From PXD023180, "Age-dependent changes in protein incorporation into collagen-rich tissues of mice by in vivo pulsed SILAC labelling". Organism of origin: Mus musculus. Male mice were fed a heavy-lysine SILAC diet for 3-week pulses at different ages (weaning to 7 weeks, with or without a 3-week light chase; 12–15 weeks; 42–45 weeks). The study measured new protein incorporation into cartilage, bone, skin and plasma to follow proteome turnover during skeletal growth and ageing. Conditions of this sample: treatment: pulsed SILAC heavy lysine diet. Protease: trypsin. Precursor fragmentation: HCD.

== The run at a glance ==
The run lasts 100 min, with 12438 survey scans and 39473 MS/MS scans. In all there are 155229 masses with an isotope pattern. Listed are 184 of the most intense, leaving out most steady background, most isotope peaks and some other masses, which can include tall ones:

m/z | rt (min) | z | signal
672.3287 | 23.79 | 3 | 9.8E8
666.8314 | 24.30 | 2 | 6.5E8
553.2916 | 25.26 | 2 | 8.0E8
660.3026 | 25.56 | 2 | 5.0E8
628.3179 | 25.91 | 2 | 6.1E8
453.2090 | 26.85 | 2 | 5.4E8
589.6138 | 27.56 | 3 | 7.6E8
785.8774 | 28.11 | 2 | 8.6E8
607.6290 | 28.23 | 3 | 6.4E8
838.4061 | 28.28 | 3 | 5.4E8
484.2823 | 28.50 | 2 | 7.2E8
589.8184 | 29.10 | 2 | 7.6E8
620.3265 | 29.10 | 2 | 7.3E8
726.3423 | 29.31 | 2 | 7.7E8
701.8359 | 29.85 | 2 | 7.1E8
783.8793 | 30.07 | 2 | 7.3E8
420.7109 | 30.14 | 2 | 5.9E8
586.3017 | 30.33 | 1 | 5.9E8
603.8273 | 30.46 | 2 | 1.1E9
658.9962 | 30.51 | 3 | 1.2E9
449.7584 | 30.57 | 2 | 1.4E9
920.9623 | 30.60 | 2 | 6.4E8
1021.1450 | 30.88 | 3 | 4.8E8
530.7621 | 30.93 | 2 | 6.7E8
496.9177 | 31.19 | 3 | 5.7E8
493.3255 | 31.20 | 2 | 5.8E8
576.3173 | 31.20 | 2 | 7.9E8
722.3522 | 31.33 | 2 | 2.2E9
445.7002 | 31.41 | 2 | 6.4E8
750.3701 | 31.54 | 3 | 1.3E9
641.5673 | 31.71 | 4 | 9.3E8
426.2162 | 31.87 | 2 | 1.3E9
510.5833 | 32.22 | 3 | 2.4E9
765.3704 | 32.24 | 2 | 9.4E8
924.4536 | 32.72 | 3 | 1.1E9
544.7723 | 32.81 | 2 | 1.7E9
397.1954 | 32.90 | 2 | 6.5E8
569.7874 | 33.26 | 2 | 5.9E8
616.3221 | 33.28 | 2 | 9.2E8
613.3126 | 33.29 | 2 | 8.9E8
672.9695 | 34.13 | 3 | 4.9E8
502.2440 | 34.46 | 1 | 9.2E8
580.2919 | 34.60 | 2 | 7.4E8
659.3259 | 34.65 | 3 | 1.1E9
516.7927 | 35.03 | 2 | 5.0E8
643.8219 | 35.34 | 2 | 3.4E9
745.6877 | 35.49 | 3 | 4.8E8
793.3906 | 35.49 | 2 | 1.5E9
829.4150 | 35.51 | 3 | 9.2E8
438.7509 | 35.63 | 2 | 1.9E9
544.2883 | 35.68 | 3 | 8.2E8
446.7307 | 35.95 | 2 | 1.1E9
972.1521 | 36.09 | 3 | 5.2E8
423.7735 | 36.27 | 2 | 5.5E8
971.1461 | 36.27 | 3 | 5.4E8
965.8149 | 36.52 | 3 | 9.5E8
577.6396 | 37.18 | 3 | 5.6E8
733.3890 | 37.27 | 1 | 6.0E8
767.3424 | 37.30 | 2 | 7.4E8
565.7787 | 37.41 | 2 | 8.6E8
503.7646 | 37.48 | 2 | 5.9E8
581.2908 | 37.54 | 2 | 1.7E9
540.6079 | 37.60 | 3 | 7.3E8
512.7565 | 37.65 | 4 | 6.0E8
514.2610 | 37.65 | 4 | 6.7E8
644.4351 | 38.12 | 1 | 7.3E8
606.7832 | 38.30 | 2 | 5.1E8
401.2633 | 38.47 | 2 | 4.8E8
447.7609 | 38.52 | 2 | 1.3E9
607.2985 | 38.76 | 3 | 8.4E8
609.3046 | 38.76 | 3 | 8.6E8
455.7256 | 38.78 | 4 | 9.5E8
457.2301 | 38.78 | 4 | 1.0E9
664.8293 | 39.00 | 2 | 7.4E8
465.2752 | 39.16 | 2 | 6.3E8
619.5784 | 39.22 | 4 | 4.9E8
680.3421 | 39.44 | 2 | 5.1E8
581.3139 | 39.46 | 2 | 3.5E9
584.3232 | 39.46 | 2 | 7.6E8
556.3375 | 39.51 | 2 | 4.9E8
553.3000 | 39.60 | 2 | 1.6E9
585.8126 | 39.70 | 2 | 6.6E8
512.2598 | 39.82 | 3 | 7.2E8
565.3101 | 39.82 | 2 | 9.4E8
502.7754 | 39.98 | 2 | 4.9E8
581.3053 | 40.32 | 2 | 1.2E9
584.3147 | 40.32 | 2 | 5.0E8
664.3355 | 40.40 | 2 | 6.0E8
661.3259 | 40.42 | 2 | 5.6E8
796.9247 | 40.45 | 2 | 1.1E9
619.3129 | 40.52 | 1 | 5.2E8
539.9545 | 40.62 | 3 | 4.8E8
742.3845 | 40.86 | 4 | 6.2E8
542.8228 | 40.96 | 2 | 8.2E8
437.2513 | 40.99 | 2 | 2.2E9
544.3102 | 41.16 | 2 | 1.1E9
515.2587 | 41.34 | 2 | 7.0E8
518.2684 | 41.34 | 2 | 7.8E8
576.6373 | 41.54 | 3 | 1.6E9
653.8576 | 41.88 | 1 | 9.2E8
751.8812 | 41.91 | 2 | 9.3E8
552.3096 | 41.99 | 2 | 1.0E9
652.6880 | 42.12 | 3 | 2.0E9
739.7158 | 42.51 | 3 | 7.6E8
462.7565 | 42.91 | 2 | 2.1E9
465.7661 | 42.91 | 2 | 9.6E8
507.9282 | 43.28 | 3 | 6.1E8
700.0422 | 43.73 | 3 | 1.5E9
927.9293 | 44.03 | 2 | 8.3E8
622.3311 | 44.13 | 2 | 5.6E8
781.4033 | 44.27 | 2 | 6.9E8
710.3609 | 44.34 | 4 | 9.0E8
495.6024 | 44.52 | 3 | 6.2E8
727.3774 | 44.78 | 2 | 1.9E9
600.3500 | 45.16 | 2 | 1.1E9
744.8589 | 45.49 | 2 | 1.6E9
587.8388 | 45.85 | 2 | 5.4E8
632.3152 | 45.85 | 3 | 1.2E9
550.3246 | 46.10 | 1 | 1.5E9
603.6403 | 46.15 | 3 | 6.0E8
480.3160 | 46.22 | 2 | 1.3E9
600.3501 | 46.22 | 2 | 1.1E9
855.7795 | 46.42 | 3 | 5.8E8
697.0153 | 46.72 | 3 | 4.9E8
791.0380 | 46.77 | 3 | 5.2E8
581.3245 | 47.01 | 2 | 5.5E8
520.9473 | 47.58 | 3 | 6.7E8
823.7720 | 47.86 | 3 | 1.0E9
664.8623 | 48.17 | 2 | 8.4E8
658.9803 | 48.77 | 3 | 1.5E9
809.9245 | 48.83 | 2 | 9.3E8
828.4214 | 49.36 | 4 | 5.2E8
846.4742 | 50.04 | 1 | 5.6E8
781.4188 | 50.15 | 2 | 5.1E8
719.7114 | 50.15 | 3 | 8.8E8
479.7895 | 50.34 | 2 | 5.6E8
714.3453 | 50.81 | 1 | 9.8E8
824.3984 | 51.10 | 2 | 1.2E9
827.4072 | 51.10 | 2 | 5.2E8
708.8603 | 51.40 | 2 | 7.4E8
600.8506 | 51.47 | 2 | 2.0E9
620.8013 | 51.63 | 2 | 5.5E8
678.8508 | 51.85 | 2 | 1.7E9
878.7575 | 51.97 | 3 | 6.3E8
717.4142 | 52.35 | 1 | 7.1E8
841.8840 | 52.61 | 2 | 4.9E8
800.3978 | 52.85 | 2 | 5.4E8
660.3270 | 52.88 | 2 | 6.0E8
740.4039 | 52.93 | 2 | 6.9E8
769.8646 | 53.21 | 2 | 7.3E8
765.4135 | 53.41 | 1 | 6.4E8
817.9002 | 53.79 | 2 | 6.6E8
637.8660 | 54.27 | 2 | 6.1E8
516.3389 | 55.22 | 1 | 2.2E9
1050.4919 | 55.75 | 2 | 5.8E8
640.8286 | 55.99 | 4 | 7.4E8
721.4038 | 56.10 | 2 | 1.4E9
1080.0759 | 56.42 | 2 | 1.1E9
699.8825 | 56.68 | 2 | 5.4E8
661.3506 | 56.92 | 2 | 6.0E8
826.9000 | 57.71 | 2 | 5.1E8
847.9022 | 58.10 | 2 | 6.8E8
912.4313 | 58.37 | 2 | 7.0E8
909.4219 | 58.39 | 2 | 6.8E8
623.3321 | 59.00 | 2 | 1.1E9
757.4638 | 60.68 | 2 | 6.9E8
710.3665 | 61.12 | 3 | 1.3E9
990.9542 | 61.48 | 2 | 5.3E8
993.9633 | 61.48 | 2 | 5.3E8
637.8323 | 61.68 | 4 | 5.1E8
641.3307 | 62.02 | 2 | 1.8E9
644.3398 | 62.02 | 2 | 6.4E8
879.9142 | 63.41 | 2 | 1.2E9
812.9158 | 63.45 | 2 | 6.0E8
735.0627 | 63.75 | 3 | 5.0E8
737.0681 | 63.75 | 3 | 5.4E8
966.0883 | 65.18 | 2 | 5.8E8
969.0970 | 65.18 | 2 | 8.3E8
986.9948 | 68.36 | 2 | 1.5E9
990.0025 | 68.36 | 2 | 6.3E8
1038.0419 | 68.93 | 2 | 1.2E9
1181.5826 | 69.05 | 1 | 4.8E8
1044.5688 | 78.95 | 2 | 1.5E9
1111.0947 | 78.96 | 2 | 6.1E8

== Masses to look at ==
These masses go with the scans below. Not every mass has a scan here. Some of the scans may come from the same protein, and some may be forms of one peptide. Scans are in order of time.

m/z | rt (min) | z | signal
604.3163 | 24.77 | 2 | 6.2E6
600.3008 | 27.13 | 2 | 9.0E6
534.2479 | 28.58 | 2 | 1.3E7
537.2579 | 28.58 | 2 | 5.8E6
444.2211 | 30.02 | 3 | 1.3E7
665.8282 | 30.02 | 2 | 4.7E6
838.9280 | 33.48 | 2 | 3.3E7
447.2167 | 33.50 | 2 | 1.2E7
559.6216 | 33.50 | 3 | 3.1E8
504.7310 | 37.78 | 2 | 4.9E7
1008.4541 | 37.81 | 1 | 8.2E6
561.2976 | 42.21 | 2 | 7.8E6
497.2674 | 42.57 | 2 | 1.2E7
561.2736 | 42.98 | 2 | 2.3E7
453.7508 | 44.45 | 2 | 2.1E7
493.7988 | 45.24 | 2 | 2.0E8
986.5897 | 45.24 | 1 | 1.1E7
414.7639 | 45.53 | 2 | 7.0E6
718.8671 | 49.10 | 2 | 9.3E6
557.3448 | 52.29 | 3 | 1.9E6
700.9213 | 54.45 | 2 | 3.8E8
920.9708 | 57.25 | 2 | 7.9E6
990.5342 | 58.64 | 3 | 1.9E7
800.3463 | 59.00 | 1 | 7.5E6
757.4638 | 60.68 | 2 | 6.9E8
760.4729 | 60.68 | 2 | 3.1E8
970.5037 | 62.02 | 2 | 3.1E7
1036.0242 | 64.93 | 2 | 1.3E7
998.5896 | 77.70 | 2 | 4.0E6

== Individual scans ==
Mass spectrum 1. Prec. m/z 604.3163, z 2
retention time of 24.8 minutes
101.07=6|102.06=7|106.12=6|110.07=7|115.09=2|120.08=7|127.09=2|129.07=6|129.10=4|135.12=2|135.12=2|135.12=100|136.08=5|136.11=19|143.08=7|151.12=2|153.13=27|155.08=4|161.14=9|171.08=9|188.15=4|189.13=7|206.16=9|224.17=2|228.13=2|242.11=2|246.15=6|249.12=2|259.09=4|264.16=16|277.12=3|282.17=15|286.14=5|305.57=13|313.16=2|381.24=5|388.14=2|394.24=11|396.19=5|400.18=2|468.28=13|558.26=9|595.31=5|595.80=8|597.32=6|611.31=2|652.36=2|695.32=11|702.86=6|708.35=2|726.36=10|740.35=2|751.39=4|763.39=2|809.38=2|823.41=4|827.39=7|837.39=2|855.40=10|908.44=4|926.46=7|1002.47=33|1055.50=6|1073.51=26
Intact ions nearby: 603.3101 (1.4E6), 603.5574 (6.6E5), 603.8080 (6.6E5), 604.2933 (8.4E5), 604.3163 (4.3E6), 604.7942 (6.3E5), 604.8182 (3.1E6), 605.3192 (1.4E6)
Suggested sequence: K[Label:13C(6)]AFEEESVEK[Label:13C(6)]
P(correct): 99%
Next best: none found
Identified fragments: [(102.06, "immonium E"), (120.08, "immonium F"), (135.12, "y1-H2O+"), (136.11, "y1-NH3+"), (153.13, "y1+"), (188.15, "b2-H2O+"), (189.13, "b2-NH3+"), (206.16, "b2+"), (249.12, "internal FE-CO"), (259.09, "internal EE"), (264.16, "y2-H2O+"), (277.12, "internal FE"), (282.17, "y2+"), (381.24, "y3+"), (388.14, "internal EEE"), (468.28, "y4+"), (595.31, "parent-H2O++"), (595.80, "parent-NH3++"), (597.32, "y5+"), (611.31, "b5+"), (708.35, "y6-H2O+"), (726.36, "y6+"), (740.35, "b6+"), (809.38, "b7-H2O+"), (827.39, "b7+"), (837.39, "y7-H2O+"), (855.40, "y7+"), (908.44, "b8-H2O+"), (926.46, "b8+"), (1002.47, "y8+"), (1055.50, "b9+"), (1073.51, "y9+")]

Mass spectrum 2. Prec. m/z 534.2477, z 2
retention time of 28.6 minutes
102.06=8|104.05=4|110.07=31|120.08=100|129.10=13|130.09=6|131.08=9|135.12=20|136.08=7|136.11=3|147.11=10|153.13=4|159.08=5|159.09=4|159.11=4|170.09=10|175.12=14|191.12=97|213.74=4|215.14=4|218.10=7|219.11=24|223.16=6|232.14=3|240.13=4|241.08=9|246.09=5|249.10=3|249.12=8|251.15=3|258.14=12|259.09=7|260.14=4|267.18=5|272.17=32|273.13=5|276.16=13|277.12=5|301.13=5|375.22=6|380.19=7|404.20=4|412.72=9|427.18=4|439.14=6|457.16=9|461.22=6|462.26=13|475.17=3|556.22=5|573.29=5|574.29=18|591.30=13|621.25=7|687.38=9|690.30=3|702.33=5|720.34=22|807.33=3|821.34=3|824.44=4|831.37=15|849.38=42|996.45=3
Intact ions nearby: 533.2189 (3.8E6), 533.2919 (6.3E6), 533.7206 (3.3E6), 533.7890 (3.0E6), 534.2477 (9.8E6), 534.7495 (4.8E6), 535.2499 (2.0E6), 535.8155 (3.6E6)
Suggested sequence: AFEEESVEK
P(correct): 99%
Next best: none found
Identified fragments: [(102.06, "immonium E"), (120.08, "immonium F"), (129.10, "y1-H2O+"), (130.09, "y1-NH3+"), (147.11, "y1+"), (191.12, "a2+"), (219.11, "b2+"), (241.08, "internal EE-H2O"), (249.12, "internal FE-CO"), (258.14, "y2-H2O+"), (259.09, "internal EE"), (276.16, "y2+"), (277.12, "internal FE"), (375.22, "y3+"), (462.26, "y4+"), (475.17, "internal EEES"), (573.29, "y5-H2O+"), (591.30, "y5+"), (702.33, "y6-H2O+"), (720.34, "y6+"), (831.37, "y7-H2O+"), (849.38, "y7+"), (996.45, "y8+")]

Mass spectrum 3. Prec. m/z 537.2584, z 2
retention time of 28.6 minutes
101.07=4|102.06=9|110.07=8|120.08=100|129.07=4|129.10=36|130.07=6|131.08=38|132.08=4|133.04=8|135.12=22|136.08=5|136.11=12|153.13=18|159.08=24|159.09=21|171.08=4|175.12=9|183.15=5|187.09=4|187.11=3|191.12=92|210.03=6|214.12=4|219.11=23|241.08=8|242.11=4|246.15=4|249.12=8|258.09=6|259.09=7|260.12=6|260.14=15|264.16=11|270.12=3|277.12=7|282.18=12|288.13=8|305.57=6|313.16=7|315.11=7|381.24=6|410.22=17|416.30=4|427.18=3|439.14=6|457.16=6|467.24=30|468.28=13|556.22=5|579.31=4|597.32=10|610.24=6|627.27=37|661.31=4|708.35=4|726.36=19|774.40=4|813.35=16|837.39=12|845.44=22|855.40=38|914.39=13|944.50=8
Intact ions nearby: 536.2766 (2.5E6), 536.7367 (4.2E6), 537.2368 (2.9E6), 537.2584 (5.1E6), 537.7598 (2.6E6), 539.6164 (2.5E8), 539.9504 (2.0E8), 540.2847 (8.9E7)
Relative to scan 2, this peptide measures about 6.02 Da heavier. Shared peaks include that scan's b2+. Shifted by that mass: scan 2's y1+ to 153.13, y2+ to 282.18, y3+ to 381.24, y4+ to 468.28, y5+ to 597.32.
Suggested sequence: AFEEESVEK[Label:13C(6)]
P(correct): 99%
Next best: none found
Identified fragments: [(102.06, "immonium E"), (120.08, "immonium F"), (135.12, "y1-H2O+"), (136.11, "y1-NH3+"), (153.13, "y1+"), (187.11, "internal SV"), (191.12, "a2+"), (219.11, "b2+"), (241.08, "internal EE-H2O"), (249.12, "internal FE-CO"), (259.09, "internal EE"), (264.16, "y2-H2O+"), (277.12, "internal FE"), (282.18, "y2+"), (381.24, "y3+"), (468.28, "y4+"), (579.31, "y5-H2O+"), (597.32, "y5+"), (708.35, "y6-H2O+"), (726.36, "y6+"), (837.39, "y7-H2O+"), (855.40, "y7+")]

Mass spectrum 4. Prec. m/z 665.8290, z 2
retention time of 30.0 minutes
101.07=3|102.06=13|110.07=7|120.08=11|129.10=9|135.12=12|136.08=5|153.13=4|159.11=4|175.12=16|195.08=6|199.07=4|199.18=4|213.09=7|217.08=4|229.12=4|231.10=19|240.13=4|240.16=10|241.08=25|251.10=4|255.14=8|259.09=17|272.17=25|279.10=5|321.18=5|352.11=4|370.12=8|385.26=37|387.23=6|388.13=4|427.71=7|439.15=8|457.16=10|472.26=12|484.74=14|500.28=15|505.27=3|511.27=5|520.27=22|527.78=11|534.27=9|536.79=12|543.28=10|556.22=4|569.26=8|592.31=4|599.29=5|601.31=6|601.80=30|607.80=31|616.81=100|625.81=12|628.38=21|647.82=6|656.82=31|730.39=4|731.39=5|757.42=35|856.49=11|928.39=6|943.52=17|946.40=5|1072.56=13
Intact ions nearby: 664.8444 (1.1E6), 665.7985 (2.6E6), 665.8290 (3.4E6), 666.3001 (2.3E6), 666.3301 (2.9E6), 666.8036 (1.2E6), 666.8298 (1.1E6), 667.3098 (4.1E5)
Suggested sequence: EEESVEKDIPR
P(correct): 99%
Next best: none found
Identified fragments: [(102.06, "a1+"), (175.12, "y1+"), (199.07, "internal ES-H2O"), (217.08, "internal ES"), (229.12, "internal VE"), (231.10, "a2+"), (241.08, "b2-H2O+"), (255.14, "y2-NH3+"), (259.09, "b2+"), (272.17, "y2+"), (370.12, "b3-H2O+"), (385.26, "y3+"), (388.13, "b3+"), (457.16, "b4-H2O+"), (472.26, "y8++"), (500.28, "y4+"), (527.78, "y9-H2O++"), (536.79, "y9++"), (556.22, "b5-H2O+"), (592.31, "y10-H2O++"), (601.31, "y10++"), (628.38, "y5+"), (656.82, "parent-H2O++"), (757.42, "y6+"), (856.49, "y7+"), (928.39, "b8-H2O+"), (943.52, "y8+"), (946.40, "b8+"), (1072.56, "y9+")]

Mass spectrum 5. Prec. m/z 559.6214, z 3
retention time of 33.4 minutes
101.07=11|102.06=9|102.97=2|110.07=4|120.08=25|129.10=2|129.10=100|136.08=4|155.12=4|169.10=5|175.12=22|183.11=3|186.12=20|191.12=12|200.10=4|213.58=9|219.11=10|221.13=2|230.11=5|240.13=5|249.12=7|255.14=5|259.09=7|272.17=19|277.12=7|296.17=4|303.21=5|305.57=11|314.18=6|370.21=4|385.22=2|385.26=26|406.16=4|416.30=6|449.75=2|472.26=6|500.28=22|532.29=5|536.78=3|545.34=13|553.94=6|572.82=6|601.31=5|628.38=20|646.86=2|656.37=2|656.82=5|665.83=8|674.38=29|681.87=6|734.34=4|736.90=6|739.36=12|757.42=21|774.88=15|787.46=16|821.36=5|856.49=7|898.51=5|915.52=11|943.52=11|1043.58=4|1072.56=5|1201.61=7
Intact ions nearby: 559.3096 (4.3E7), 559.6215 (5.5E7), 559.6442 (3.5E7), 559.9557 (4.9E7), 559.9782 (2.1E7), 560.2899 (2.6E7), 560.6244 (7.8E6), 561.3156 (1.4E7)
Relative to scan 4, this peptide measures about 346.20 Da heavier. Shared peaks include that scan's y5+, y6+, y7+, y8+, y8++, y9+, y9++ and y10++. Moved by the same mass: that scan's b3+ to 734.34 (b6+ here).
Suggested sequence: KAFEEESVEKDIPR
P(correct): 99%
Next best: none found
Identified fragments: [(102.06, "immonium E"), (120.08, "immonium F"), (175.12, "y1+"), (183.11, "b2-NH3+"), (191.12, "internal AF-CO"), (219.11, "internal AF"), (230.11, "b4-NH3++"), (249.12, "internal FE-CO"), (255.14, "y2-NH3+"), (259.09, "internal EE"), (272.17, "y2+"), (277.12, "internal FE"), (370.21, "y6-H2O++"), (385.26, "y3+"), (406.16, "internal FEE"), (472.26, "y8++"), (500.28, "y4+"), (536.78, "y9++"), (553.94, "parent-NH3+++"), (601.31, "y10++"), (628.38, "y5+"), (656.82, "y11-H2O++"), (665.83, "y11++"), (734.34, "b6+"), (739.36, "y12++"), (757.42, "y6+"), (774.88, "y13++"), (821.36, "b7+"), (856.49, "y7+"), (943.52, "y8+"), (1072.56, "y9+"), (1201.61, "y10+")]
Looks chimeric with: GKQAFTQQIEELKR, charge 3, m/z 559.31; its peaks: b2+ 186.12, y2+ 303.21, b3+ 314.18, y3+ 416.30, b5+ 532.29, y4+ 545.34, y5+ 674.38, y6+ 787.46, y7+ 915.52, y8+ 1043.58

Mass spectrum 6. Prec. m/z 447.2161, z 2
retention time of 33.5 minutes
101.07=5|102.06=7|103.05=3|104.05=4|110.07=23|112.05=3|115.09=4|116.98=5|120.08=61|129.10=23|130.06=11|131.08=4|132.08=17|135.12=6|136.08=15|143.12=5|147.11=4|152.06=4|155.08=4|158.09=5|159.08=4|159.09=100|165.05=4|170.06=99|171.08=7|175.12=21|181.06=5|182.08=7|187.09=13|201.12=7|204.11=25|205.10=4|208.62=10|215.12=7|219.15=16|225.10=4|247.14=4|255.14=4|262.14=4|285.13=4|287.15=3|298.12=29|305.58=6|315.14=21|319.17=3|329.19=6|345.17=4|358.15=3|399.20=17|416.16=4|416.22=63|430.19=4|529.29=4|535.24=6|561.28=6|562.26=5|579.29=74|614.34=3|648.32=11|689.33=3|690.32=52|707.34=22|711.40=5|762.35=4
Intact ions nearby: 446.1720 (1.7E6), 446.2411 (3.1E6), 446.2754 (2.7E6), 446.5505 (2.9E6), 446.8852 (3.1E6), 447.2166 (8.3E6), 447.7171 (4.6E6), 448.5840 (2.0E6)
Suggested sequence: WQYPGSR
P(correct): 99%
Next best: none found
Identified fragments: [(101.07, "immonium Q"), (136.08, "immonium Y"), (155.08, "internal PG"), (158.09, "y1-NH3+"), (159.09, "immonium W"), (175.12, "y1+"), (208.62, "y4++"), (287.15, "a2+"), (298.12, "b2-NH3+"), (315.14, "b2+"), (319.17, "y3+"), (345.17, "y6-H2O++"), (399.20, "y4-NH3+"), (416.22, "y4+"), (561.28, "y5-H2O+"), (562.26, "y5-NH3+"), (579.29, "y5+"), (689.33, "y6-H2O+"), (690.32, "y6-NH3+"), (707.34, "y6+")]

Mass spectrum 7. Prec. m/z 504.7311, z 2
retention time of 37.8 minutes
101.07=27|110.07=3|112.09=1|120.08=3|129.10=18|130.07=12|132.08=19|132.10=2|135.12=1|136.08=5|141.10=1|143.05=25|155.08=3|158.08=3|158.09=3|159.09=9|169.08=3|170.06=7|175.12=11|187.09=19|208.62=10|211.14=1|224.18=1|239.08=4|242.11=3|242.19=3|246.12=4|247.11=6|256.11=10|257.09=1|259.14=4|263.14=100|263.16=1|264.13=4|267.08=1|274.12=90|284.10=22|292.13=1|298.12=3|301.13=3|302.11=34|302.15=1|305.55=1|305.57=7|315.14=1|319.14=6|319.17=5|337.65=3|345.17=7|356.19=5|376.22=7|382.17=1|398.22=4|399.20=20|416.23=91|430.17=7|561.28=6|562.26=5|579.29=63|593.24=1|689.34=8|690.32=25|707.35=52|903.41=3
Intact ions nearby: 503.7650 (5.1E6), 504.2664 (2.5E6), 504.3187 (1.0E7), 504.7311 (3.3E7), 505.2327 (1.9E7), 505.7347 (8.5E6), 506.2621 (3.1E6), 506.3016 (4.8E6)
Relative to scan 6, the neutral mass is about 115.03 Da heavier. The peaks in common include that scan's y1+, y3+, y4+, y4++, y5+ and y6+. Shifted by that mass: scan 6's b2+ to 430.17 (b3+ here).
Suggested sequence: DWQYPGSR
P(correct): 99%
Next best: none found
Identified fragments: [(101.07, "immonium Q"), (112.09, "immonium R-NH3"), (136.08, "immonium Y"), (155.08, "internal PG"), (158.09, "y1-NH3+"), (159.09, "immonium W"), (175.12, "y1+"), (208.62, "y4++"), (242.11, "internal PGS"), (264.13, "internal QY-CO"), (274.12, "a2+"), (284.10, "b2-H2O+"), (292.13, "internal QY"), (302.11, "b2+"), (302.15, "y3-NH3+"), (315.14, "internal WQ"), (319.17, "y3+"), (345.17, "y6-H2O++"), (398.22, "y4-H2O+"), (399.20, "y4-NH3+"), (416.23, "y4+"), (430.17, "b3+"), (561.28, "y5-H2O+"), (562.26, "y5-NH3+"), (579.29, "y5+"), (593.24, "b4+"), (689.34, "y6-H2O+"), (690.32, "y6-NH3+"), (707.35, "y6+")]

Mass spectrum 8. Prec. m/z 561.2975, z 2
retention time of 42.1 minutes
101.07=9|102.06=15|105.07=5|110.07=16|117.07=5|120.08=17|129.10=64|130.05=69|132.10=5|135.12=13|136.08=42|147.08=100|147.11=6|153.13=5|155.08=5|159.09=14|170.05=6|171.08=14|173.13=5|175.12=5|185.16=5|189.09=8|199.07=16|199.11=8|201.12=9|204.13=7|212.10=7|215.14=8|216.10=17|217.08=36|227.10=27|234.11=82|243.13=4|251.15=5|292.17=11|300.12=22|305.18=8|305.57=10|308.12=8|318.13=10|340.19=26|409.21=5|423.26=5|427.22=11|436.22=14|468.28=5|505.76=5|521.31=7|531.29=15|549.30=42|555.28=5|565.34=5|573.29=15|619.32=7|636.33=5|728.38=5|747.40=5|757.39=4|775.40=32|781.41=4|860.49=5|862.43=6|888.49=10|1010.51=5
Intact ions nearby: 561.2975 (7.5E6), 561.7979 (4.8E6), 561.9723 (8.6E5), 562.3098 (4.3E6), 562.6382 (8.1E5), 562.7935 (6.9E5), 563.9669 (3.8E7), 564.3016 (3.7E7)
Suggested sequence: SGYKIPELSQ
P(correct): 99%
Next best: none found
Identified fragments: [(101.07, "immonium Q"), (102.06, "immonium E"), (117.07, "a2+"), (130.05, "y1-NH3+"), (136.08, "immonium Y"), (147.08, "y1+"), (173.13, "internal LS-CO"), (199.11, "internal PE-CO"), (201.12, "internal LS"), (215.14, "internal EL-CO"), (216.10, "y2-H2O+"), (217.08, "y2-NH3+"), (227.10, "internal PE"), (234.11, "y2+"), (243.13, "internal EL"), (292.17, "internal YK"), (308.12, "b3+"), (340.19, "internal IPE"), (427.22, "internal PELS"), (436.22, "b4+"), (468.28, "internal KIPE"), (521.31, "a5+"), (531.29, "b5-H2O+"), (549.30, "b5+"), (555.28, "y5-H2O+"), (573.29, "y5+"), (747.40, "a7+"), (757.39, "b7-H2O+"), (775.40, "b7+"), (860.49, "a8+"), (888.49, "b8+")]

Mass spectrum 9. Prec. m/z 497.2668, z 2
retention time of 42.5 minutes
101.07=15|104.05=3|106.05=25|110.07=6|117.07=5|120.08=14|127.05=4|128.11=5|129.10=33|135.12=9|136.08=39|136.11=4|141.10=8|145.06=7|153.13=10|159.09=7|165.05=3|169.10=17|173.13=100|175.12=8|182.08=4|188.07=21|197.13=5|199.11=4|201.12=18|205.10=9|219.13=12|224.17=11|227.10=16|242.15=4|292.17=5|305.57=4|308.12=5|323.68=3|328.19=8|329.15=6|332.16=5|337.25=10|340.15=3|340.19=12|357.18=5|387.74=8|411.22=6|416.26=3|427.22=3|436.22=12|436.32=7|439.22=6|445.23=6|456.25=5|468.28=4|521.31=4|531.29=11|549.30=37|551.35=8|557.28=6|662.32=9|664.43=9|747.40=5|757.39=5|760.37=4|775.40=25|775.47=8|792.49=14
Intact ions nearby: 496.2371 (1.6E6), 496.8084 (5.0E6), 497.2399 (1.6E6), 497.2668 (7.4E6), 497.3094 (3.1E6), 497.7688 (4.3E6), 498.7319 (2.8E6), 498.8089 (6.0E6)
Relative to scan 8, this peptide measures about 128.06 Da lighter. The peaks in common include scan 8's b3+, b4+, b5+ and b7+. Moved by the same mass: that scan's y2+ to 106.05 (y1+ here), y5+ to 445.23 (y4+ here).
Suggested sequence: SGYKIPELS
P(correct): 99%
Next best: none found
Identified fragments: [(106.05, "y1+"), (117.07, "a2+"), (127.05, "b2-H2O+"), (136.08, "immonium Y"), (145.06, "b2+"), (201.12, "y2-H2O+"), (219.13, "y2+"), (308.12, "b3+"), (323.68, "b6++"), (340.19, "internal IPE"), (427.22, "y4-H2O+"), (436.22, "b4+"), (445.23, "y4+"), (468.28, "internal KIPE"), (521.31, "a5+"), (531.29, "b5-H2O+"), (549.30, "b5+"), (747.40, "a7+"), (757.39, "b7-H2O+"), (775.40, "b7+")]

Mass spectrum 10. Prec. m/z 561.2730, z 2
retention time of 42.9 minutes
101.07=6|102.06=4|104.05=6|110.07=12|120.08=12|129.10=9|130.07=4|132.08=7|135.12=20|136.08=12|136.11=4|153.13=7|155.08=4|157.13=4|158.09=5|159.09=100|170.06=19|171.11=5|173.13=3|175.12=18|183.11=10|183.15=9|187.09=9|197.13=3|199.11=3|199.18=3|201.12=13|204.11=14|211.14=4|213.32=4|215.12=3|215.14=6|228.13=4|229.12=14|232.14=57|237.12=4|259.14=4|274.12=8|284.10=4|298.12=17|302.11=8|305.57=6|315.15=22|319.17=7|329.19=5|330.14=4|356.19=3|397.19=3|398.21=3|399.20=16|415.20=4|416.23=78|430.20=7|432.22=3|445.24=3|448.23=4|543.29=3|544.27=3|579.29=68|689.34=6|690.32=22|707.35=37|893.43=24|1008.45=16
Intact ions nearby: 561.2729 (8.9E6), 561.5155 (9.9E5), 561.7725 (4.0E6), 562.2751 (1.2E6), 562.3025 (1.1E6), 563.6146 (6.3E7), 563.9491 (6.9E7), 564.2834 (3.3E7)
Against scan 7, this peptide measures about 113.08 Da heavier. The peaks in common include scan 7's y1+, y3+, y4+, y5+ and y6+. Shifted by that mass: that scan's b2+ to 415.20 (b3+ here).
Suggested sequence: LDWQYPGSR
P(correct): 99%
Next best: none found
Identified fragments: [(101.07, "immonium Q"), (136.08, "immonium Y"), (155.08, "internal PG"), (158.09, "y1-NH3+"), (159.09, "immonium W"), (175.12, "y1+"), (201.12, "a2+"), (229.12, "b2+"), (274.12, "internal DW-CO"), (302.11, "internal DW"), (315.15, "internal WQ"), (319.17, "y3+"), (397.19, "b3-H2O+"), (398.21, "y4-H2O+"), (399.20, "y4-NH3+"), (415.20, "b3+"), (416.23, "y4+"), (579.29, "y5+"), (689.34, "y6-H2O+"), (690.32, "y6-NH3+"), (707.35, "y6+"), (893.43, "y7+"), (1008.45, "y8+")]

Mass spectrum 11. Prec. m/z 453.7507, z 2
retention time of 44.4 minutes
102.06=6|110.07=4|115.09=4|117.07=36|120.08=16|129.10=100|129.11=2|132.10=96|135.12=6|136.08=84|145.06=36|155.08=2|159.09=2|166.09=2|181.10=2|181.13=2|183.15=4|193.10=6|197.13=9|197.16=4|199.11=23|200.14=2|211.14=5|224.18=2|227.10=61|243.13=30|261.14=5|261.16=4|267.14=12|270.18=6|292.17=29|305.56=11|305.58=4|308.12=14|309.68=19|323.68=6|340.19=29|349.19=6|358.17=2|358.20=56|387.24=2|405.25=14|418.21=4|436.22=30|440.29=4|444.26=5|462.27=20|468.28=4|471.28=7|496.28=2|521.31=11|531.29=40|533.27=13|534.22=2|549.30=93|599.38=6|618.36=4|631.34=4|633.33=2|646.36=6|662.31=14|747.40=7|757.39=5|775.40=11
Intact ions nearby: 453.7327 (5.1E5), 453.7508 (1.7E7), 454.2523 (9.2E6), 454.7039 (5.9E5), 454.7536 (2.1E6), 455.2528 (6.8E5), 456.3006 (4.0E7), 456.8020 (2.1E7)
Against scan 9, the neutral mass is about 87.03 Da lighter. Recurring here: that scan's b2+, b3+, b4+, b5+, b6++ and b7+. Shifted by that mass: scan 9's y2+ to 132.10 (y1+ here), y4+ to 358.20 (y3+ here).
Suggested sequence: SGYKIPEL
P(correct): 99%
Next best: none found
Identified fragments: [(102.06, "immonium E"), (117.07, "a2+"), (132.10, "y1+"), (136.08, "immonium Y"), (145.06, "b2+"), (183.15, "internal IP-CO"), (199.11, "internal PE-CO"), (211.14, "internal IP"), (227.10, "internal PE"), (243.13, "y2-H2O+"), (261.14, "y2+"), (292.17, "internal YK"), (308.12, "b3+"), (323.68, "b6++"), (340.19, "y3-H2O+"), (349.19, "internal GYK"), (358.20, "y3+"), (405.25, "internal YKI"), (418.21, "b4-H2O+"), (436.22, "b4+"), (462.27, "internal GYKI"), (468.28, "internal KIPE"), (471.28, "y4+"), (521.31, "a5+"), (531.29, "b5-H2O+"), (549.30, "b5+"), (599.38, "y5+"), (618.36, "a6+"), (646.36, "b6+"), (747.40, "a7+"), (757.39, "b7-H2O+"), (775.40, "b7+")]

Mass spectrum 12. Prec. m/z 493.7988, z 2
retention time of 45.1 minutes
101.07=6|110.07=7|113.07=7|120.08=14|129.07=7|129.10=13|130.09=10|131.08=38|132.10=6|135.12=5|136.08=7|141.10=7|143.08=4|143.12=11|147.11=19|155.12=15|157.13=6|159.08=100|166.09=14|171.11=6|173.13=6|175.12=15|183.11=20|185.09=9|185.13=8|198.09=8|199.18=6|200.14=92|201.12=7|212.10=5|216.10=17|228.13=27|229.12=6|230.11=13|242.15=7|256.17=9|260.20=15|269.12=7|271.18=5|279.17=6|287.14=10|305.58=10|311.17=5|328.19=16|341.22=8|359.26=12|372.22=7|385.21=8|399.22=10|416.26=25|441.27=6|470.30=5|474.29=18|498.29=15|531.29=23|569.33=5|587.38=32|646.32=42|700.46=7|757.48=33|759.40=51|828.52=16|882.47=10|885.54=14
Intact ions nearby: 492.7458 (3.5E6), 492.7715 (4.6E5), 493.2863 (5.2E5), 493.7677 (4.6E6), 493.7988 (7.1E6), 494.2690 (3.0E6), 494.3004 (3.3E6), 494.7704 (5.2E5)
Suggested sequence: TGAGIIDVIK
P(correct): 99%
Next best: none found
Identified fragments: [(129.10, "y1-H2O+"), (130.09, "y1-NH3+"), (131.08, "a2+"), (147.11, "y1+"), (159.08, "b2+"), (212.10, "b3-H2O+"), (230.11, "b3+"), (242.15, "internal AGI"), (260.20, "y2+"), (269.12, "b4-H2O+"), (287.14, "b4+"), (328.19, "internal IDV"), (359.26, "y3+"), (399.22, "internal GIID"), (441.27, "internal IIDV"), (474.29, "y4+"), (587.38, "y5+"), (700.46, "y6+"), (757.48, "y7+"), (828.52, "y8+"), (885.54, "y9+")]

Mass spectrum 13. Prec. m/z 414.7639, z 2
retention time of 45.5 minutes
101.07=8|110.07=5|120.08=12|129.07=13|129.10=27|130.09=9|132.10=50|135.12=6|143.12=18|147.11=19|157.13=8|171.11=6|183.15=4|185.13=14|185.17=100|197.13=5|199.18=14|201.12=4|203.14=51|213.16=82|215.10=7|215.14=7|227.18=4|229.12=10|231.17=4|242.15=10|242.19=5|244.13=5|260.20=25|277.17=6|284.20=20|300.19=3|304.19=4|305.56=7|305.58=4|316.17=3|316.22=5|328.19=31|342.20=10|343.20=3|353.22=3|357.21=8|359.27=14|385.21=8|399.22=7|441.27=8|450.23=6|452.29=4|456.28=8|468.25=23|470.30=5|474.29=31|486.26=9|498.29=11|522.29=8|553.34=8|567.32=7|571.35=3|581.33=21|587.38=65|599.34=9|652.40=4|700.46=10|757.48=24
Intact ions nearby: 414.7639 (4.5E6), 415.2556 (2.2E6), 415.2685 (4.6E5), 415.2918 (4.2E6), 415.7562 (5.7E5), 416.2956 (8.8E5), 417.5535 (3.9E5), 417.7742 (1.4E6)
Against scan 12, this peptide measures about 158.07 Da lighter. Shared peaks include that scan's y1+, y2+, y3+, y4+, y5+, y6+ and y7+. Moved by the same mass: that scan's b4+ to 129.07 (b2+ here).
Suggested sequence: AGIIDVIK
P(correct): 99%
Next best: none found
Identified fragments: [(101.07, "a2+"), (129.07, "b2+"), (129.10, "y1-H2O+"), (130.09, "y1-NH3+"), (147.11, "y1+"), (242.15, "b3+"), (242.19, "y2-H2O+"), (260.20, "y2+"), (284.20, "internal GII"), (328.19, "internal IDV"), (342.20, "internal IID"), (359.27, "y3+"), (399.22, "internal GIID"), (441.27, "internal IIDV"), (456.28, "y4-H2O+"), (474.29, "y4+"), (587.38, "y5+"), (700.46, "y6+"), (757.48, "y7+")]

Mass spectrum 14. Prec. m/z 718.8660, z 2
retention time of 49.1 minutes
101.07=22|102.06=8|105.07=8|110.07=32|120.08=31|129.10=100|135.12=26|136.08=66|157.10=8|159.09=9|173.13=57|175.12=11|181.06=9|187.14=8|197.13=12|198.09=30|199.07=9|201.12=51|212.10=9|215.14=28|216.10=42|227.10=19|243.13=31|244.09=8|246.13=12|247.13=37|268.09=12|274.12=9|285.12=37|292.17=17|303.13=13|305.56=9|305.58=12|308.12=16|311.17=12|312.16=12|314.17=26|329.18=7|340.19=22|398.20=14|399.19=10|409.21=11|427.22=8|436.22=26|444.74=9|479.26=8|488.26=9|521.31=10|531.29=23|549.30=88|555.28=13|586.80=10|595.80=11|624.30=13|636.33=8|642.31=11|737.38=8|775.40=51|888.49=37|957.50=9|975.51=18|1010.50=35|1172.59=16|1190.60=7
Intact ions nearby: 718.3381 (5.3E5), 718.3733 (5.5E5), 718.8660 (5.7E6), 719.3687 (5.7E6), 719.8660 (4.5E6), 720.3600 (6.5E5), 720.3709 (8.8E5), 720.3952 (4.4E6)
Compared with scan 8, the neutral mass is about 315.14 Da heavier. The peaks in common include scan 8's b3+, b4+, b5+, b7+ and b8+.
Suggested sequence: SGYKIPELSQSLD
P(correct): 99%
Next best: none found
Identified fragments: [(101.07, "immonium Q"), (102.06, "immonium E"), (136.08, "immonium Y"), (247.13, "y2+"), (285.12, "internal SQS-H2O"), (303.13, "internal SQS"), (308.12, "b3+"), (311.17, "internal LSQ-H2O"), (329.18, "internal LSQ"), (340.19, "internal IPE"), (427.22, "internal PELS"), (436.22, "b4+"), (444.74, "b8++"), (479.26, "b9-H2O++"), (488.26, "b9++"), (521.31, "a5+"), (531.29, "b5-H2O+"), (549.30, "b5+"), (555.28, "internal PELSQ"), (586.80, "b11-H2O++"), (595.80, "b11++"), (642.31, "internal PELSQS"), (775.40, "b7+"), (888.49, "b8+"), (957.50, "b9-H2O+"), (975.51, "b9+"), (1172.59, "b11-H2O+"), (1190.60, "b11+")]

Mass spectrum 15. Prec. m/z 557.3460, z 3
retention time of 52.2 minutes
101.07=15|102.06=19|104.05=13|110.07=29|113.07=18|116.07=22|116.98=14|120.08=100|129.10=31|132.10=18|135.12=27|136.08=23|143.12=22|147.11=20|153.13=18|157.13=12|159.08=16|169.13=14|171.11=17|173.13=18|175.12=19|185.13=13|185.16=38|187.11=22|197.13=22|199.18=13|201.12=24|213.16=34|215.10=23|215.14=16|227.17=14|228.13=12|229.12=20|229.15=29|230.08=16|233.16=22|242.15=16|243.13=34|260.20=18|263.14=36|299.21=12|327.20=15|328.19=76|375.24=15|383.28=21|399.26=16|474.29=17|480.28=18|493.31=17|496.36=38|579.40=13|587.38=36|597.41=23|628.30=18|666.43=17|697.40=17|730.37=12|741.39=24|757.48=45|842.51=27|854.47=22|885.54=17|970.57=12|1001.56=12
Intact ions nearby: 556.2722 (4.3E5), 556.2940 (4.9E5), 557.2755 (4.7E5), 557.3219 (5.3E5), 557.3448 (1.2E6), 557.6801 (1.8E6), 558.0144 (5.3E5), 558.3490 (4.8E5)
Relative to scan 12, this peptide measures about 683.43 Da heavier. Shared peaks include that scan's y1+, y2+, y4+, y5+, y7+ and y9+. Moved by the same mass: scan 12's b2+ to 842.51 (b8+ here), b4+ to 970.57 (b10+ here).
Suggested sequence: RLLLTSTGAGIIDVIK
P(correct): 99%
Next best: none found
Identified fragments: [(129.10, "y1-H2O+"), (147.11, "y1+"), (242.15, "internal AGI"), (260.20, "y2+"), (299.21, "b5++"), (328.19, "internal IDV"), (383.28, "b3+"), (474.29, "y4+"), (496.36, "b4+"), (579.40, "b5-H2O+"), (587.38, "y5+"), (597.41, "b5+"), (666.43, "b6-H2O+"), (757.48, "y7+"), (842.51, "b8+"), (885.54, "y9+"), (970.57, "b10+")]

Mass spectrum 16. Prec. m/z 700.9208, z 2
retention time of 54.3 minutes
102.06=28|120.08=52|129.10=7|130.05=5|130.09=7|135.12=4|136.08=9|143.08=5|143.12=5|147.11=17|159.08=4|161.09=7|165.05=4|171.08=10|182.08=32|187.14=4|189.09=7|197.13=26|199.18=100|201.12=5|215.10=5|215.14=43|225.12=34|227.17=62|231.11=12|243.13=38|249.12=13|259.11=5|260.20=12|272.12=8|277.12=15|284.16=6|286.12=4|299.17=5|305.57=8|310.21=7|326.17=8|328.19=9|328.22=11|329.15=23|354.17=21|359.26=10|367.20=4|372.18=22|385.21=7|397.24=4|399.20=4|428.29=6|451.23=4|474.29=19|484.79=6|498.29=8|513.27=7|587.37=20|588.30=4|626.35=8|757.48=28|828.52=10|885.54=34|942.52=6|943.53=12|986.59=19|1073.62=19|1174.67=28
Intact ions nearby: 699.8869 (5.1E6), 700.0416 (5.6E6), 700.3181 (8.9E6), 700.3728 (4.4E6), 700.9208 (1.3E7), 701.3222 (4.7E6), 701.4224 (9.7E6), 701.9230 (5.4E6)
Against scan 15, the neutral mass is about 269.19 Da lighter. The peaks in common include scan 15's y1+, y2+, y4+, y5+, y7+ and y9+. Shifted by that mass: that scan's b4+ to 227.17 (b2+ here), b5+ to 328.22 (b3+ here).
Suggested sequence: LLTSTGAGIIDVIK
P(correct): 99%
Next best: none found
Identified fragments: [(129.10, "y1-H2O+"), (130.09, "y1-NH3+"), (147.11, "y1+"), (159.08, "internal TG"), (161.09, "internal TS-CO"), (171.08, "internal TS-H2O"), (187.14, "internal LT-CO"), (189.09, "internal TS"), (197.13, "internal LT-H2O"), (199.18, "a2+"), (215.10, "internal DV"), (215.14, "internal LT"), (227.17, "b2+"), (260.20, "y2+"), (299.17, "internal GAGI"), (310.21, "b3-H2O+"), (328.19, "internal IDV"), (328.22, "b3+"), (359.26, "y3+"), (397.24, "b4-H2O+"), (474.29, "y4+"), (484.79, "y10-H2O++"), (498.29, "b5-H2O+"), (587.37, "y5+"), (626.35, "b7-H2O+"), (757.48, "y7+"), (828.52, "y8+"), (885.54, "y9+"), (986.59, "y10+"), (1073.62, "y11+"), (1174.67, "y12+")]

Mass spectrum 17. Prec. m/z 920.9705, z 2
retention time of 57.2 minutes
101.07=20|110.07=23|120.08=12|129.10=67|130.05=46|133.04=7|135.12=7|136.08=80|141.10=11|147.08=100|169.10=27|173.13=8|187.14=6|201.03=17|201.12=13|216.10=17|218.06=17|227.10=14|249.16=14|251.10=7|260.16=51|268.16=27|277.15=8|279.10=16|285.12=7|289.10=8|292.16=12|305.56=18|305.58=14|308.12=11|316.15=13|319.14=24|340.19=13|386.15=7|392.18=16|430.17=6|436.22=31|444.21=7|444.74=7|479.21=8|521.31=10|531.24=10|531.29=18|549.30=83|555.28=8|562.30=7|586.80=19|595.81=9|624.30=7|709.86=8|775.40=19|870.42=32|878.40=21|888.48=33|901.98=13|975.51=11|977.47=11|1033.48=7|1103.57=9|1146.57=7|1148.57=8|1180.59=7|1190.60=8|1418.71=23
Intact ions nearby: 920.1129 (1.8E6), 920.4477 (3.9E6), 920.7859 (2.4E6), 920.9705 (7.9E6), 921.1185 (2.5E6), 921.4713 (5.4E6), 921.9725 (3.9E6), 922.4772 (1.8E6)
Compared with scan 14, this peptide measures about 404.21 Da heavier. Recurring here: scan 14's b4+, b5+, b7+, b8+, b8++, b9+, b11+ and b11++.
Suggested sequence: SGYKIPELSQSLDYIQ
P(correct): 99%
Next best: none found
Identified fragments: [(101.07, "immonium Q"), (130.05, "y1-NH3+"), (136.08, "immonium Y"), (147.08, "y1+"), (173.13, "internal LS-CO"), (201.12, "internal LS"), (216.10, "internal SQ"), (227.10, "internal PE"), (249.16, "internal YI-CO"), (251.10, "internal DY-CO"), (260.16, "y2+"), (277.15, "internal YI"), (279.10, "internal DY"), (292.16, "internal YK"), (308.12, "b3+"), (316.15, "internal SLD"), (340.19, "internal IPE"), (392.18, "internal LDY"), (436.22, "b4+"), (444.21, "internal QSLD"), (444.74, "b8++"), (479.21, "internal SLDY"), (521.31, "a5+"), (531.29, "b5-H2O+"), (549.30, "b5+"), (555.28, "internal PELSQ"), (586.80, "b11-H2O++"), (595.81, "b11++"), (709.86, "b13++"), (775.40, "b7+"), (888.48, "b8+"), (975.51, "b9+"), (1103.57, "b10+"), (1190.60, "b11+"), (1418.71, "b13+")]

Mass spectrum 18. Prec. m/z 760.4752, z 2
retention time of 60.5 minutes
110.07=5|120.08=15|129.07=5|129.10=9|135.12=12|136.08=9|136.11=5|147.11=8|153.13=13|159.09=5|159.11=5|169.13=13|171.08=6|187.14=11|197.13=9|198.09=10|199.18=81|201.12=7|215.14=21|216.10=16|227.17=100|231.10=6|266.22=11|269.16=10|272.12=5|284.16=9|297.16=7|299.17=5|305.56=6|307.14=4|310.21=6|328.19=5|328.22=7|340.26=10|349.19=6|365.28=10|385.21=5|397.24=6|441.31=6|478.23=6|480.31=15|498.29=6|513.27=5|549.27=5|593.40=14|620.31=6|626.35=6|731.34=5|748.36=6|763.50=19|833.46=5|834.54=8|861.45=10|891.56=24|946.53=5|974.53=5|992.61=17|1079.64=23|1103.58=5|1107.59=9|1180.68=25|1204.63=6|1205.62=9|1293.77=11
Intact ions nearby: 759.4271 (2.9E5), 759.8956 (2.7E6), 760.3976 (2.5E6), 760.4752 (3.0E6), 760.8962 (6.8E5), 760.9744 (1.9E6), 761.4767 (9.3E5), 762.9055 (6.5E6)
Compared with scan 16, the neutral mass is about 119.11 Da heavier. Shared peaks include that scan's b2+. Moved by the same mass: that scan's y1+ to 266.22 (y2+ here), y4+ to 593.40 (y5+ here), y12+ to 1293.77 (y13+ here).
Suggested sequence: LLLTSTGAGIIDVIK[Label:13C(6)]
P(correct): 99%
Next best: none found
Identified fragments: [(129.07, "internal GA"), (135.12, "y1-H2O+"), (136.11, "y1-NH3+"), (153.13, "y1+"), (187.14, "internal LT-CO"), (197.13, "internal LT-H2O"), (199.18, "a2+"), (215.14, "internal LT"), (227.17, "b2+"), (266.22, "y2+"), (299.17, "internal GAGI"), (310.21, "internal LLT-H2O"), (328.19, "internal IDV"), (328.22, "internal LLT"), (340.26, "b3+"), (365.28, "y3+"), (441.31, "b4+"), (480.31, "y4+"), (593.40, "y5+"), (763.50, "y7+"), (834.54, "y8+"), (891.56, "y9+"), (992.61, "y10+"), (1079.64, "y11+"), (1180.68, "y12+"), (1293.77, "y13+")]

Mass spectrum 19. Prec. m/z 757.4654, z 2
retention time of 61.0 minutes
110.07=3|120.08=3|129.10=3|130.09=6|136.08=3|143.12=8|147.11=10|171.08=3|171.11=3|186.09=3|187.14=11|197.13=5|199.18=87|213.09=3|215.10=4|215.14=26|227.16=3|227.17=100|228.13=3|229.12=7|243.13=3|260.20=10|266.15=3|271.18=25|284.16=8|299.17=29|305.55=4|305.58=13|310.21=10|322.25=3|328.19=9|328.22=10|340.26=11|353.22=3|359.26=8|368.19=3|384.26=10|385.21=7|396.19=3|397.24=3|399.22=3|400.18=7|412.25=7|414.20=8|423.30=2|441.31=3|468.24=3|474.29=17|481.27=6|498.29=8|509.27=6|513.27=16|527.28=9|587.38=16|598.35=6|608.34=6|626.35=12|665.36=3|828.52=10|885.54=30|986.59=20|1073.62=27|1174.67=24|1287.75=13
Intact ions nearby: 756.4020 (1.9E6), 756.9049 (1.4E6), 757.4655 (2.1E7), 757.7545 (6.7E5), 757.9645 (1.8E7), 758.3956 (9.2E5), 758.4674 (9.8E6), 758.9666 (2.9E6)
Relative to scan 18, the neutral mass is about 6.02 Da lighter. Shared peaks include that scan's b2+, b3+ and b4+. Moved by the same mass: scan 18's y1+ to 147.11, y2+ to 260.20, y3+ to 359.26, y4+ to 474.29, y5+ to 587.38.
Suggested sequence: LLLTSTGAGIIDVIK
P(correct): 99%
Next best: none found
Identified fragments: [(129.10, "y1-H2O+"), (130.09, "y1-NH3+"), (143.12, "internal GI-CO"), (147.11, "y1+"), (171.11, "internal GI"), (186.09, "internal GAG"), (187.14, "internal LT-CO"), (197.13, "internal LT-H2O"), (199.18, "a2+"), (215.10, "internal DV"), (215.14, "internal LT"), (227.17, "b2+"), (229.12, "internal ID"), (260.20, "y2+"), (299.17, "internal GAGI"), (310.21, "internal LLT-H2O"), (322.25, "b3-H2O+"), (328.19, "internal IDV"), (328.22, "internal LLT"), (340.26, "b3+"), (359.26, "y3+"), (399.22, "internal GIID"), (423.30, "b4-H2O+"), (441.31, "b4+"), (474.29, "y4+"), (587.38, "y5+"), (828.52, "y8+"), (885.54, "y9+"), (986.59, "y10+"), (1073.62, "y11+"), (1174.67, "y12+"), (1287.75, "y13+")]

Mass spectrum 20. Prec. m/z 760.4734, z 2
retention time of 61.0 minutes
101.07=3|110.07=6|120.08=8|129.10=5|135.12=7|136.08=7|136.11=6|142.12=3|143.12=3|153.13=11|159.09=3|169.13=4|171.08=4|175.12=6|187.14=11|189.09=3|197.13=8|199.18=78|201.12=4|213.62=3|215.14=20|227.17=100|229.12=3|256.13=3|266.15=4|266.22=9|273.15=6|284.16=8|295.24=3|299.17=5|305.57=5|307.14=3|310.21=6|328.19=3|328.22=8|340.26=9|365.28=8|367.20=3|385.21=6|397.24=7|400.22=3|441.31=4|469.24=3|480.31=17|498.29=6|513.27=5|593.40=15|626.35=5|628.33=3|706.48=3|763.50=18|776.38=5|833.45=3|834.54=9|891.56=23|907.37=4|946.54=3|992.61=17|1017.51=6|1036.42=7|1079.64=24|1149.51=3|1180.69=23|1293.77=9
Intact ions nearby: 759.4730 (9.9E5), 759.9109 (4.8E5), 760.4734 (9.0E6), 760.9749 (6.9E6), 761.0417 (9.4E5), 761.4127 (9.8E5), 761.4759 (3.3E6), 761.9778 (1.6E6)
The same precursor as scan 18 and at about the same time. Recurring here: scan 18's y5+, y7+, y8+, y9+, y10+, y11+, y12+ and y13+.
Suggested sequence: LLLTSTGAGIIDVIK[Label:13C(6)]
P(correct): 99%
Next best: none found
Identified fragments: [(135.12, "y1-H2O+"), (136.11, "y1-NH3+"), (153.13, "y1+"), (171.08, "internal TS-H2O"), (187.14, "internal LT-CO"), (189.09, "internal TS"), (197.13, "internal LT-H2O"), (199.18, "a2+"), (201.12, "internal ID-CO"), (215.14, "internal LT"), (227.17, "b2+"), (229.12, "internal ID"), (266.22, "y2+"), (299.17, "internal GAGI"), (310.21, "internal LLT-H2O"), (328.19, "internal IDV"), (328.22, "internal LLT"), (340.26, "b3+"), (365.28, "y3+"), (441.31, "b4+"), (480.31, "y4+"), (593.40, "y5+"), (706.48, "y6+"), (763.50, "y7+"), (834.54, "y8+"), (891.56, "y9+"), (992.61, "y10+"), (1079.64, "y11+"), (1180.69, "y12+"), (1293.77, "y13+")]

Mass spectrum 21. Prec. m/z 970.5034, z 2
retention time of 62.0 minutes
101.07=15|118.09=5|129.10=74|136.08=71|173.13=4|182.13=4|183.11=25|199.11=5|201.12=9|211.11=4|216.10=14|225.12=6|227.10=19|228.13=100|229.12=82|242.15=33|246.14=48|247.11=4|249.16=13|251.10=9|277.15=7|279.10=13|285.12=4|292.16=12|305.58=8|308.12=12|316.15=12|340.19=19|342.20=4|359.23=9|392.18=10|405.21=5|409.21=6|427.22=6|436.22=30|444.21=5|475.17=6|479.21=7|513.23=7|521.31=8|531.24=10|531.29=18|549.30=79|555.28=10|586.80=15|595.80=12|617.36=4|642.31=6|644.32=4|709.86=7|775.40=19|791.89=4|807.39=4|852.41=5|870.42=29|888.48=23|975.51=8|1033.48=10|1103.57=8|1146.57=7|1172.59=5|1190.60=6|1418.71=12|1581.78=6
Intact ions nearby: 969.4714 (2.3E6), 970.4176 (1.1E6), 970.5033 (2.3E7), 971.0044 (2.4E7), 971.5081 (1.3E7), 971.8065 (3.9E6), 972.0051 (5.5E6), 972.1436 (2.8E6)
Compared with scan 17, this peptide measures about 99.07 Da heavier. Shared peaks include scan 17's b7+, b8+, b9+, b10+, b11+, b11++, b13+ and b13++. Shifted by that mass: that scan's y1+ to 246.14 (y2+ here), y2+ to 359.23 (y3+ here).
Suggested sequence: SGYKIPELSQSLDYIQV
P(correct): 99%
Next best: none found
Identified fragments: [(101.07, "immonium Q"), (118.09, "y1+"), (136.08, "immonium Y"), (173.13, "internal LS-CO"), (183.11, "internal LS-H2O"), (199.11, "internal PE-CO"), (201.12, "internal LS"), (216.10, "internal SQ"), (227.10, "internal PE"), (228.13, "y2-H2O+"), (229.12, "y2-NH3+"), (242.15, "internal IQ"), (246.14, "y2+"), (249.16, "internal YI-CO"), (251.10, "internal DY-CO"), (277.15, "internal YI"), (279.10, "internal DY"), (292.16, "internal YK"), (308.12, "b3+"), (316.15, "internal SLD"), (340.19, "internal IPE"), (342.20, "y3-NH3+"), (359.23, "y3+"), (392.18, "internal LDY"), (405.21, "internal YIQ"), (427.22, "internal PELS"), (436.22, "b4+"), (444.21, "internal QSLD"), (479.21, "internal SLDY"), (521.31, "a5+"), (531.29, "b5-H2O+"), (549.30, "b5+"), (555.28, "internal PELSQ"), (586.80, "b11-H2O++"), (595.80, "b11++"), (642.31, "internal PELSQS"), (709.86, "b13++"), (775.40, "b7+"), (888.48, "b8+"), (975.51, "b9+"), (1103.57, "b10+"), (1172.59, "b11-H2O+"), (1190.60, "b11+"), (1418.71, "b13+"), (1581.78, "b14+")]

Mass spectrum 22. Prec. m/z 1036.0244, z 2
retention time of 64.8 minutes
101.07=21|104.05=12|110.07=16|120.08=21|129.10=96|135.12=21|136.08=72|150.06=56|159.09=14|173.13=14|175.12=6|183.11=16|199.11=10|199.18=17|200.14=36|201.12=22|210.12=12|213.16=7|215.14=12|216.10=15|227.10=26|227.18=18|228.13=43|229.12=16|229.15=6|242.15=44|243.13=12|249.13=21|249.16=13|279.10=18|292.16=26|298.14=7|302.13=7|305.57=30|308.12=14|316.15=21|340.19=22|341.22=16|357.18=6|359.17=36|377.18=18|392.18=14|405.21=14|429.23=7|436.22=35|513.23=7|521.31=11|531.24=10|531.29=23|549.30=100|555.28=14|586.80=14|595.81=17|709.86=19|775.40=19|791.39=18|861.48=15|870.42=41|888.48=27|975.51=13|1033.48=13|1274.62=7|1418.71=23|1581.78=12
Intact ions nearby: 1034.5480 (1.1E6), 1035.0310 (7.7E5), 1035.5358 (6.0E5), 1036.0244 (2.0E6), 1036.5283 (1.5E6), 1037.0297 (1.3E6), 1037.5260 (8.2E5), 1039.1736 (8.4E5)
Relative to scan 21, the neutral mass is about 131.04 Da heavier. Recurring here: scan 21's b5+, b7+, b8+, b9+, b11++, b13+, b13++ and b14+. Moved by the same mass: scan 21's y1+ to 249.13 (y2+ here), y2+ to 377.18 (y3+ here).
Suggested sequence: SGYKIPELSQSLDYIQVM
P(correct): 99%
Next best: none found
Identified fragments: [(101.07, "immonium Q"), (104.05, "immonium M"), (136.08, "immonium Y"), (150.06, "y1+"), (249.13, "y2+"), (298.14, "internal SLD-H2O"), (308.12, "b3+"), (316.15, "internal SLD"), (340.19, "internal IPE"), (341.22, "internal IQV"), (359.17, "y3-H2O+"), (377.18, "y3+"), (392.18, "internal LDY"), (405.21, "internal YIQ"), (436.22, "b4+"), (521.31, "a5+"), (531.29, "b5-H2O+"), (549.30, "b5+"), (555.28, "internal PELSQ"), (586.80, "b11-H2O++"), (595.81, "b11++"), (709.86, "b13++"), (775.40, "b7+"), (791.39, "b14++"), (888.48, "b8+"), (975.51, "b9+"), (1418.71, "b13+"), (1581.78, "b14+")]

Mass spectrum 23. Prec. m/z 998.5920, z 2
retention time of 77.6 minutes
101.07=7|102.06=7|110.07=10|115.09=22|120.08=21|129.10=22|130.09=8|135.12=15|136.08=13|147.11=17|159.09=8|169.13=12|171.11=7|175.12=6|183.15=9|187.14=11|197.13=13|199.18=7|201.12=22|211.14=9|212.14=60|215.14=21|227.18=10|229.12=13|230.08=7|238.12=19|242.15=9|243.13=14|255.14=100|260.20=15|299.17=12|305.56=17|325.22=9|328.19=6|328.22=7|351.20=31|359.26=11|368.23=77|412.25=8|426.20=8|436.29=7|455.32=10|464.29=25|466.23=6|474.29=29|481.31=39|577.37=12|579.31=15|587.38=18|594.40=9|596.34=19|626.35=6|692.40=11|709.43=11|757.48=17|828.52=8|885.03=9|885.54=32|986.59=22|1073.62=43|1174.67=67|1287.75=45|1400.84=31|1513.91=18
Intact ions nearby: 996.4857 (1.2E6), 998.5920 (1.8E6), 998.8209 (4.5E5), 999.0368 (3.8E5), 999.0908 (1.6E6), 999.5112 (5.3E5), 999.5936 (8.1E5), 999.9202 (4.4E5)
Compared with scan 15, the neutral mass is about 326.15 Da heavier. Shared peaks include that scan's y1+, y2+, y4+, y5+, y7+ and y9+. Moved by the same mass: that scan's b3+ to 709.43 (b6+ here).
Suggested sequence: DIPR[Deamidated]LLLTSTGAGIIDVIK
P(correct): 90%
Next best: none found
Identified fragments: [(129.10, "y1-H2O+"), (130.09, "y1-NH3+"), (147.11, "y1+"), (201.12, "a2+"), (229.12, "b2+"), (242.15, "internal AGI"), (260.20, "y2+"), (299.17, "internal GAGI"), (328.19, "internal IDV"), (328.22, "internal LLT"), (359.26, "y3+"), (368.23, "internal IPR[Deamidated]"), (466.23, "b4-NH3+"), (474.29, "y4+"), (481.31, "internal IPR[Deamidated]L"), (579.31, "b5-NH3+"), (587.38, "y5+"), (594.40, "internal PR[Deamidated]LLL"), (596.34, "b5+"), (692.40, "b6-NH3+"), (709.43, "b6+"), (757.48, "y7+"), (828.52, "y8+"), (885.54, "y9+"), (986.59, "y10+"), (1073.62, "y11+"), (1174.67, "y12+"), (1287.75, "y13+"), (1400.84, "y14+"), (1513.91, "y15+")]

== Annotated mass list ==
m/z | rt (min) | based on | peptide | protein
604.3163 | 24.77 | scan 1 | K[Label:13C(6)]AFEEESVEK[Label:13C(6)] | Chil3
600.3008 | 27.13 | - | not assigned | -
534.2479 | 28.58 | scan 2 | AFEEESVEK | Chil3
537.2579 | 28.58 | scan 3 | AFEEESVEK[Label:13C(6)] | Chil3
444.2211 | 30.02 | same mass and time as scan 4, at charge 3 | EEESVEKDIPR | Chil3
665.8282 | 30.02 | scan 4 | EEESVEKDIPR | Chil3
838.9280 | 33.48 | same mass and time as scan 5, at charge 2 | KAFEEESVEKDIPR | Chil3
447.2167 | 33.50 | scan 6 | WQYPGSR | Chil3 (or a close relative)
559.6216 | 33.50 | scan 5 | KAFEEESVEKDIPR | Chil3
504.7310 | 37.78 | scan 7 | DWQYPGSR | Chil3 (or a close relative)
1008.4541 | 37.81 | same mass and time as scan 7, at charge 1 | DWQYPGSR | Chil3 (or a close relative)
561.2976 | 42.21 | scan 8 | SGYKIPELSQ | Chil3 (or a close relative)
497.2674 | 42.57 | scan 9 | SGYKIPELS | Chil3 (or a close relative)
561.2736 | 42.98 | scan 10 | LDWQYPGSR | Chil3 (or a close relative)
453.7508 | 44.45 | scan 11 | SGYKIPEL | Chil3 (or a close relative)
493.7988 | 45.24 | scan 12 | TGAGIIDVIK | Chil3
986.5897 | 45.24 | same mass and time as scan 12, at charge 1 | TGAGIIDVIK | Chil3
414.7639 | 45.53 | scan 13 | AGIIDVIK | Chil3
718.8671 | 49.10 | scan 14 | SGYKIPELSQSLD | Chil3 (or a close relative)
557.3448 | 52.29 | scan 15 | RLLLTSTGAGIIDVIK | Chil3
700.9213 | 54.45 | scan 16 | LLTSTGAGIIDVIK | Chil3
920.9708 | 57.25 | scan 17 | SGYKIPELSQSLDYIQ | Chil3 (or a close relative)
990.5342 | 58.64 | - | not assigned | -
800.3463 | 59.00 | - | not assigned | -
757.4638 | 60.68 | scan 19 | LLLTSTGAGIIDVIK | Chil3
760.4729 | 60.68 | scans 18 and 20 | LLLTSTGAGIIDVIK[Label:13C(6)] | Chil3
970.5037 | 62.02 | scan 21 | SGYKIPELSQSLDYIQV | Chil3 (or a close relative)
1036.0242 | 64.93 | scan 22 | SGYKIPELSQSLDYIQVM | Chil3 (or a close relative)
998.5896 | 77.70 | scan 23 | DIPR[Deamidated]LLLTSTGAGIIDVIK | Chil3

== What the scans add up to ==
- Scans 1, 2, 3, 4, 5, 6, 7, 8, 9, 10, 11, 12, 13, 14, 15, 16, 17, 18, 19, 20, 21, 22 and 23: 20 peptides of Chitinase-like protein 3 (Chil3, O35744). These scans cover residues 137-145 and 164-210 of its 398 residues. 10 of the peptides could also come from a close relative.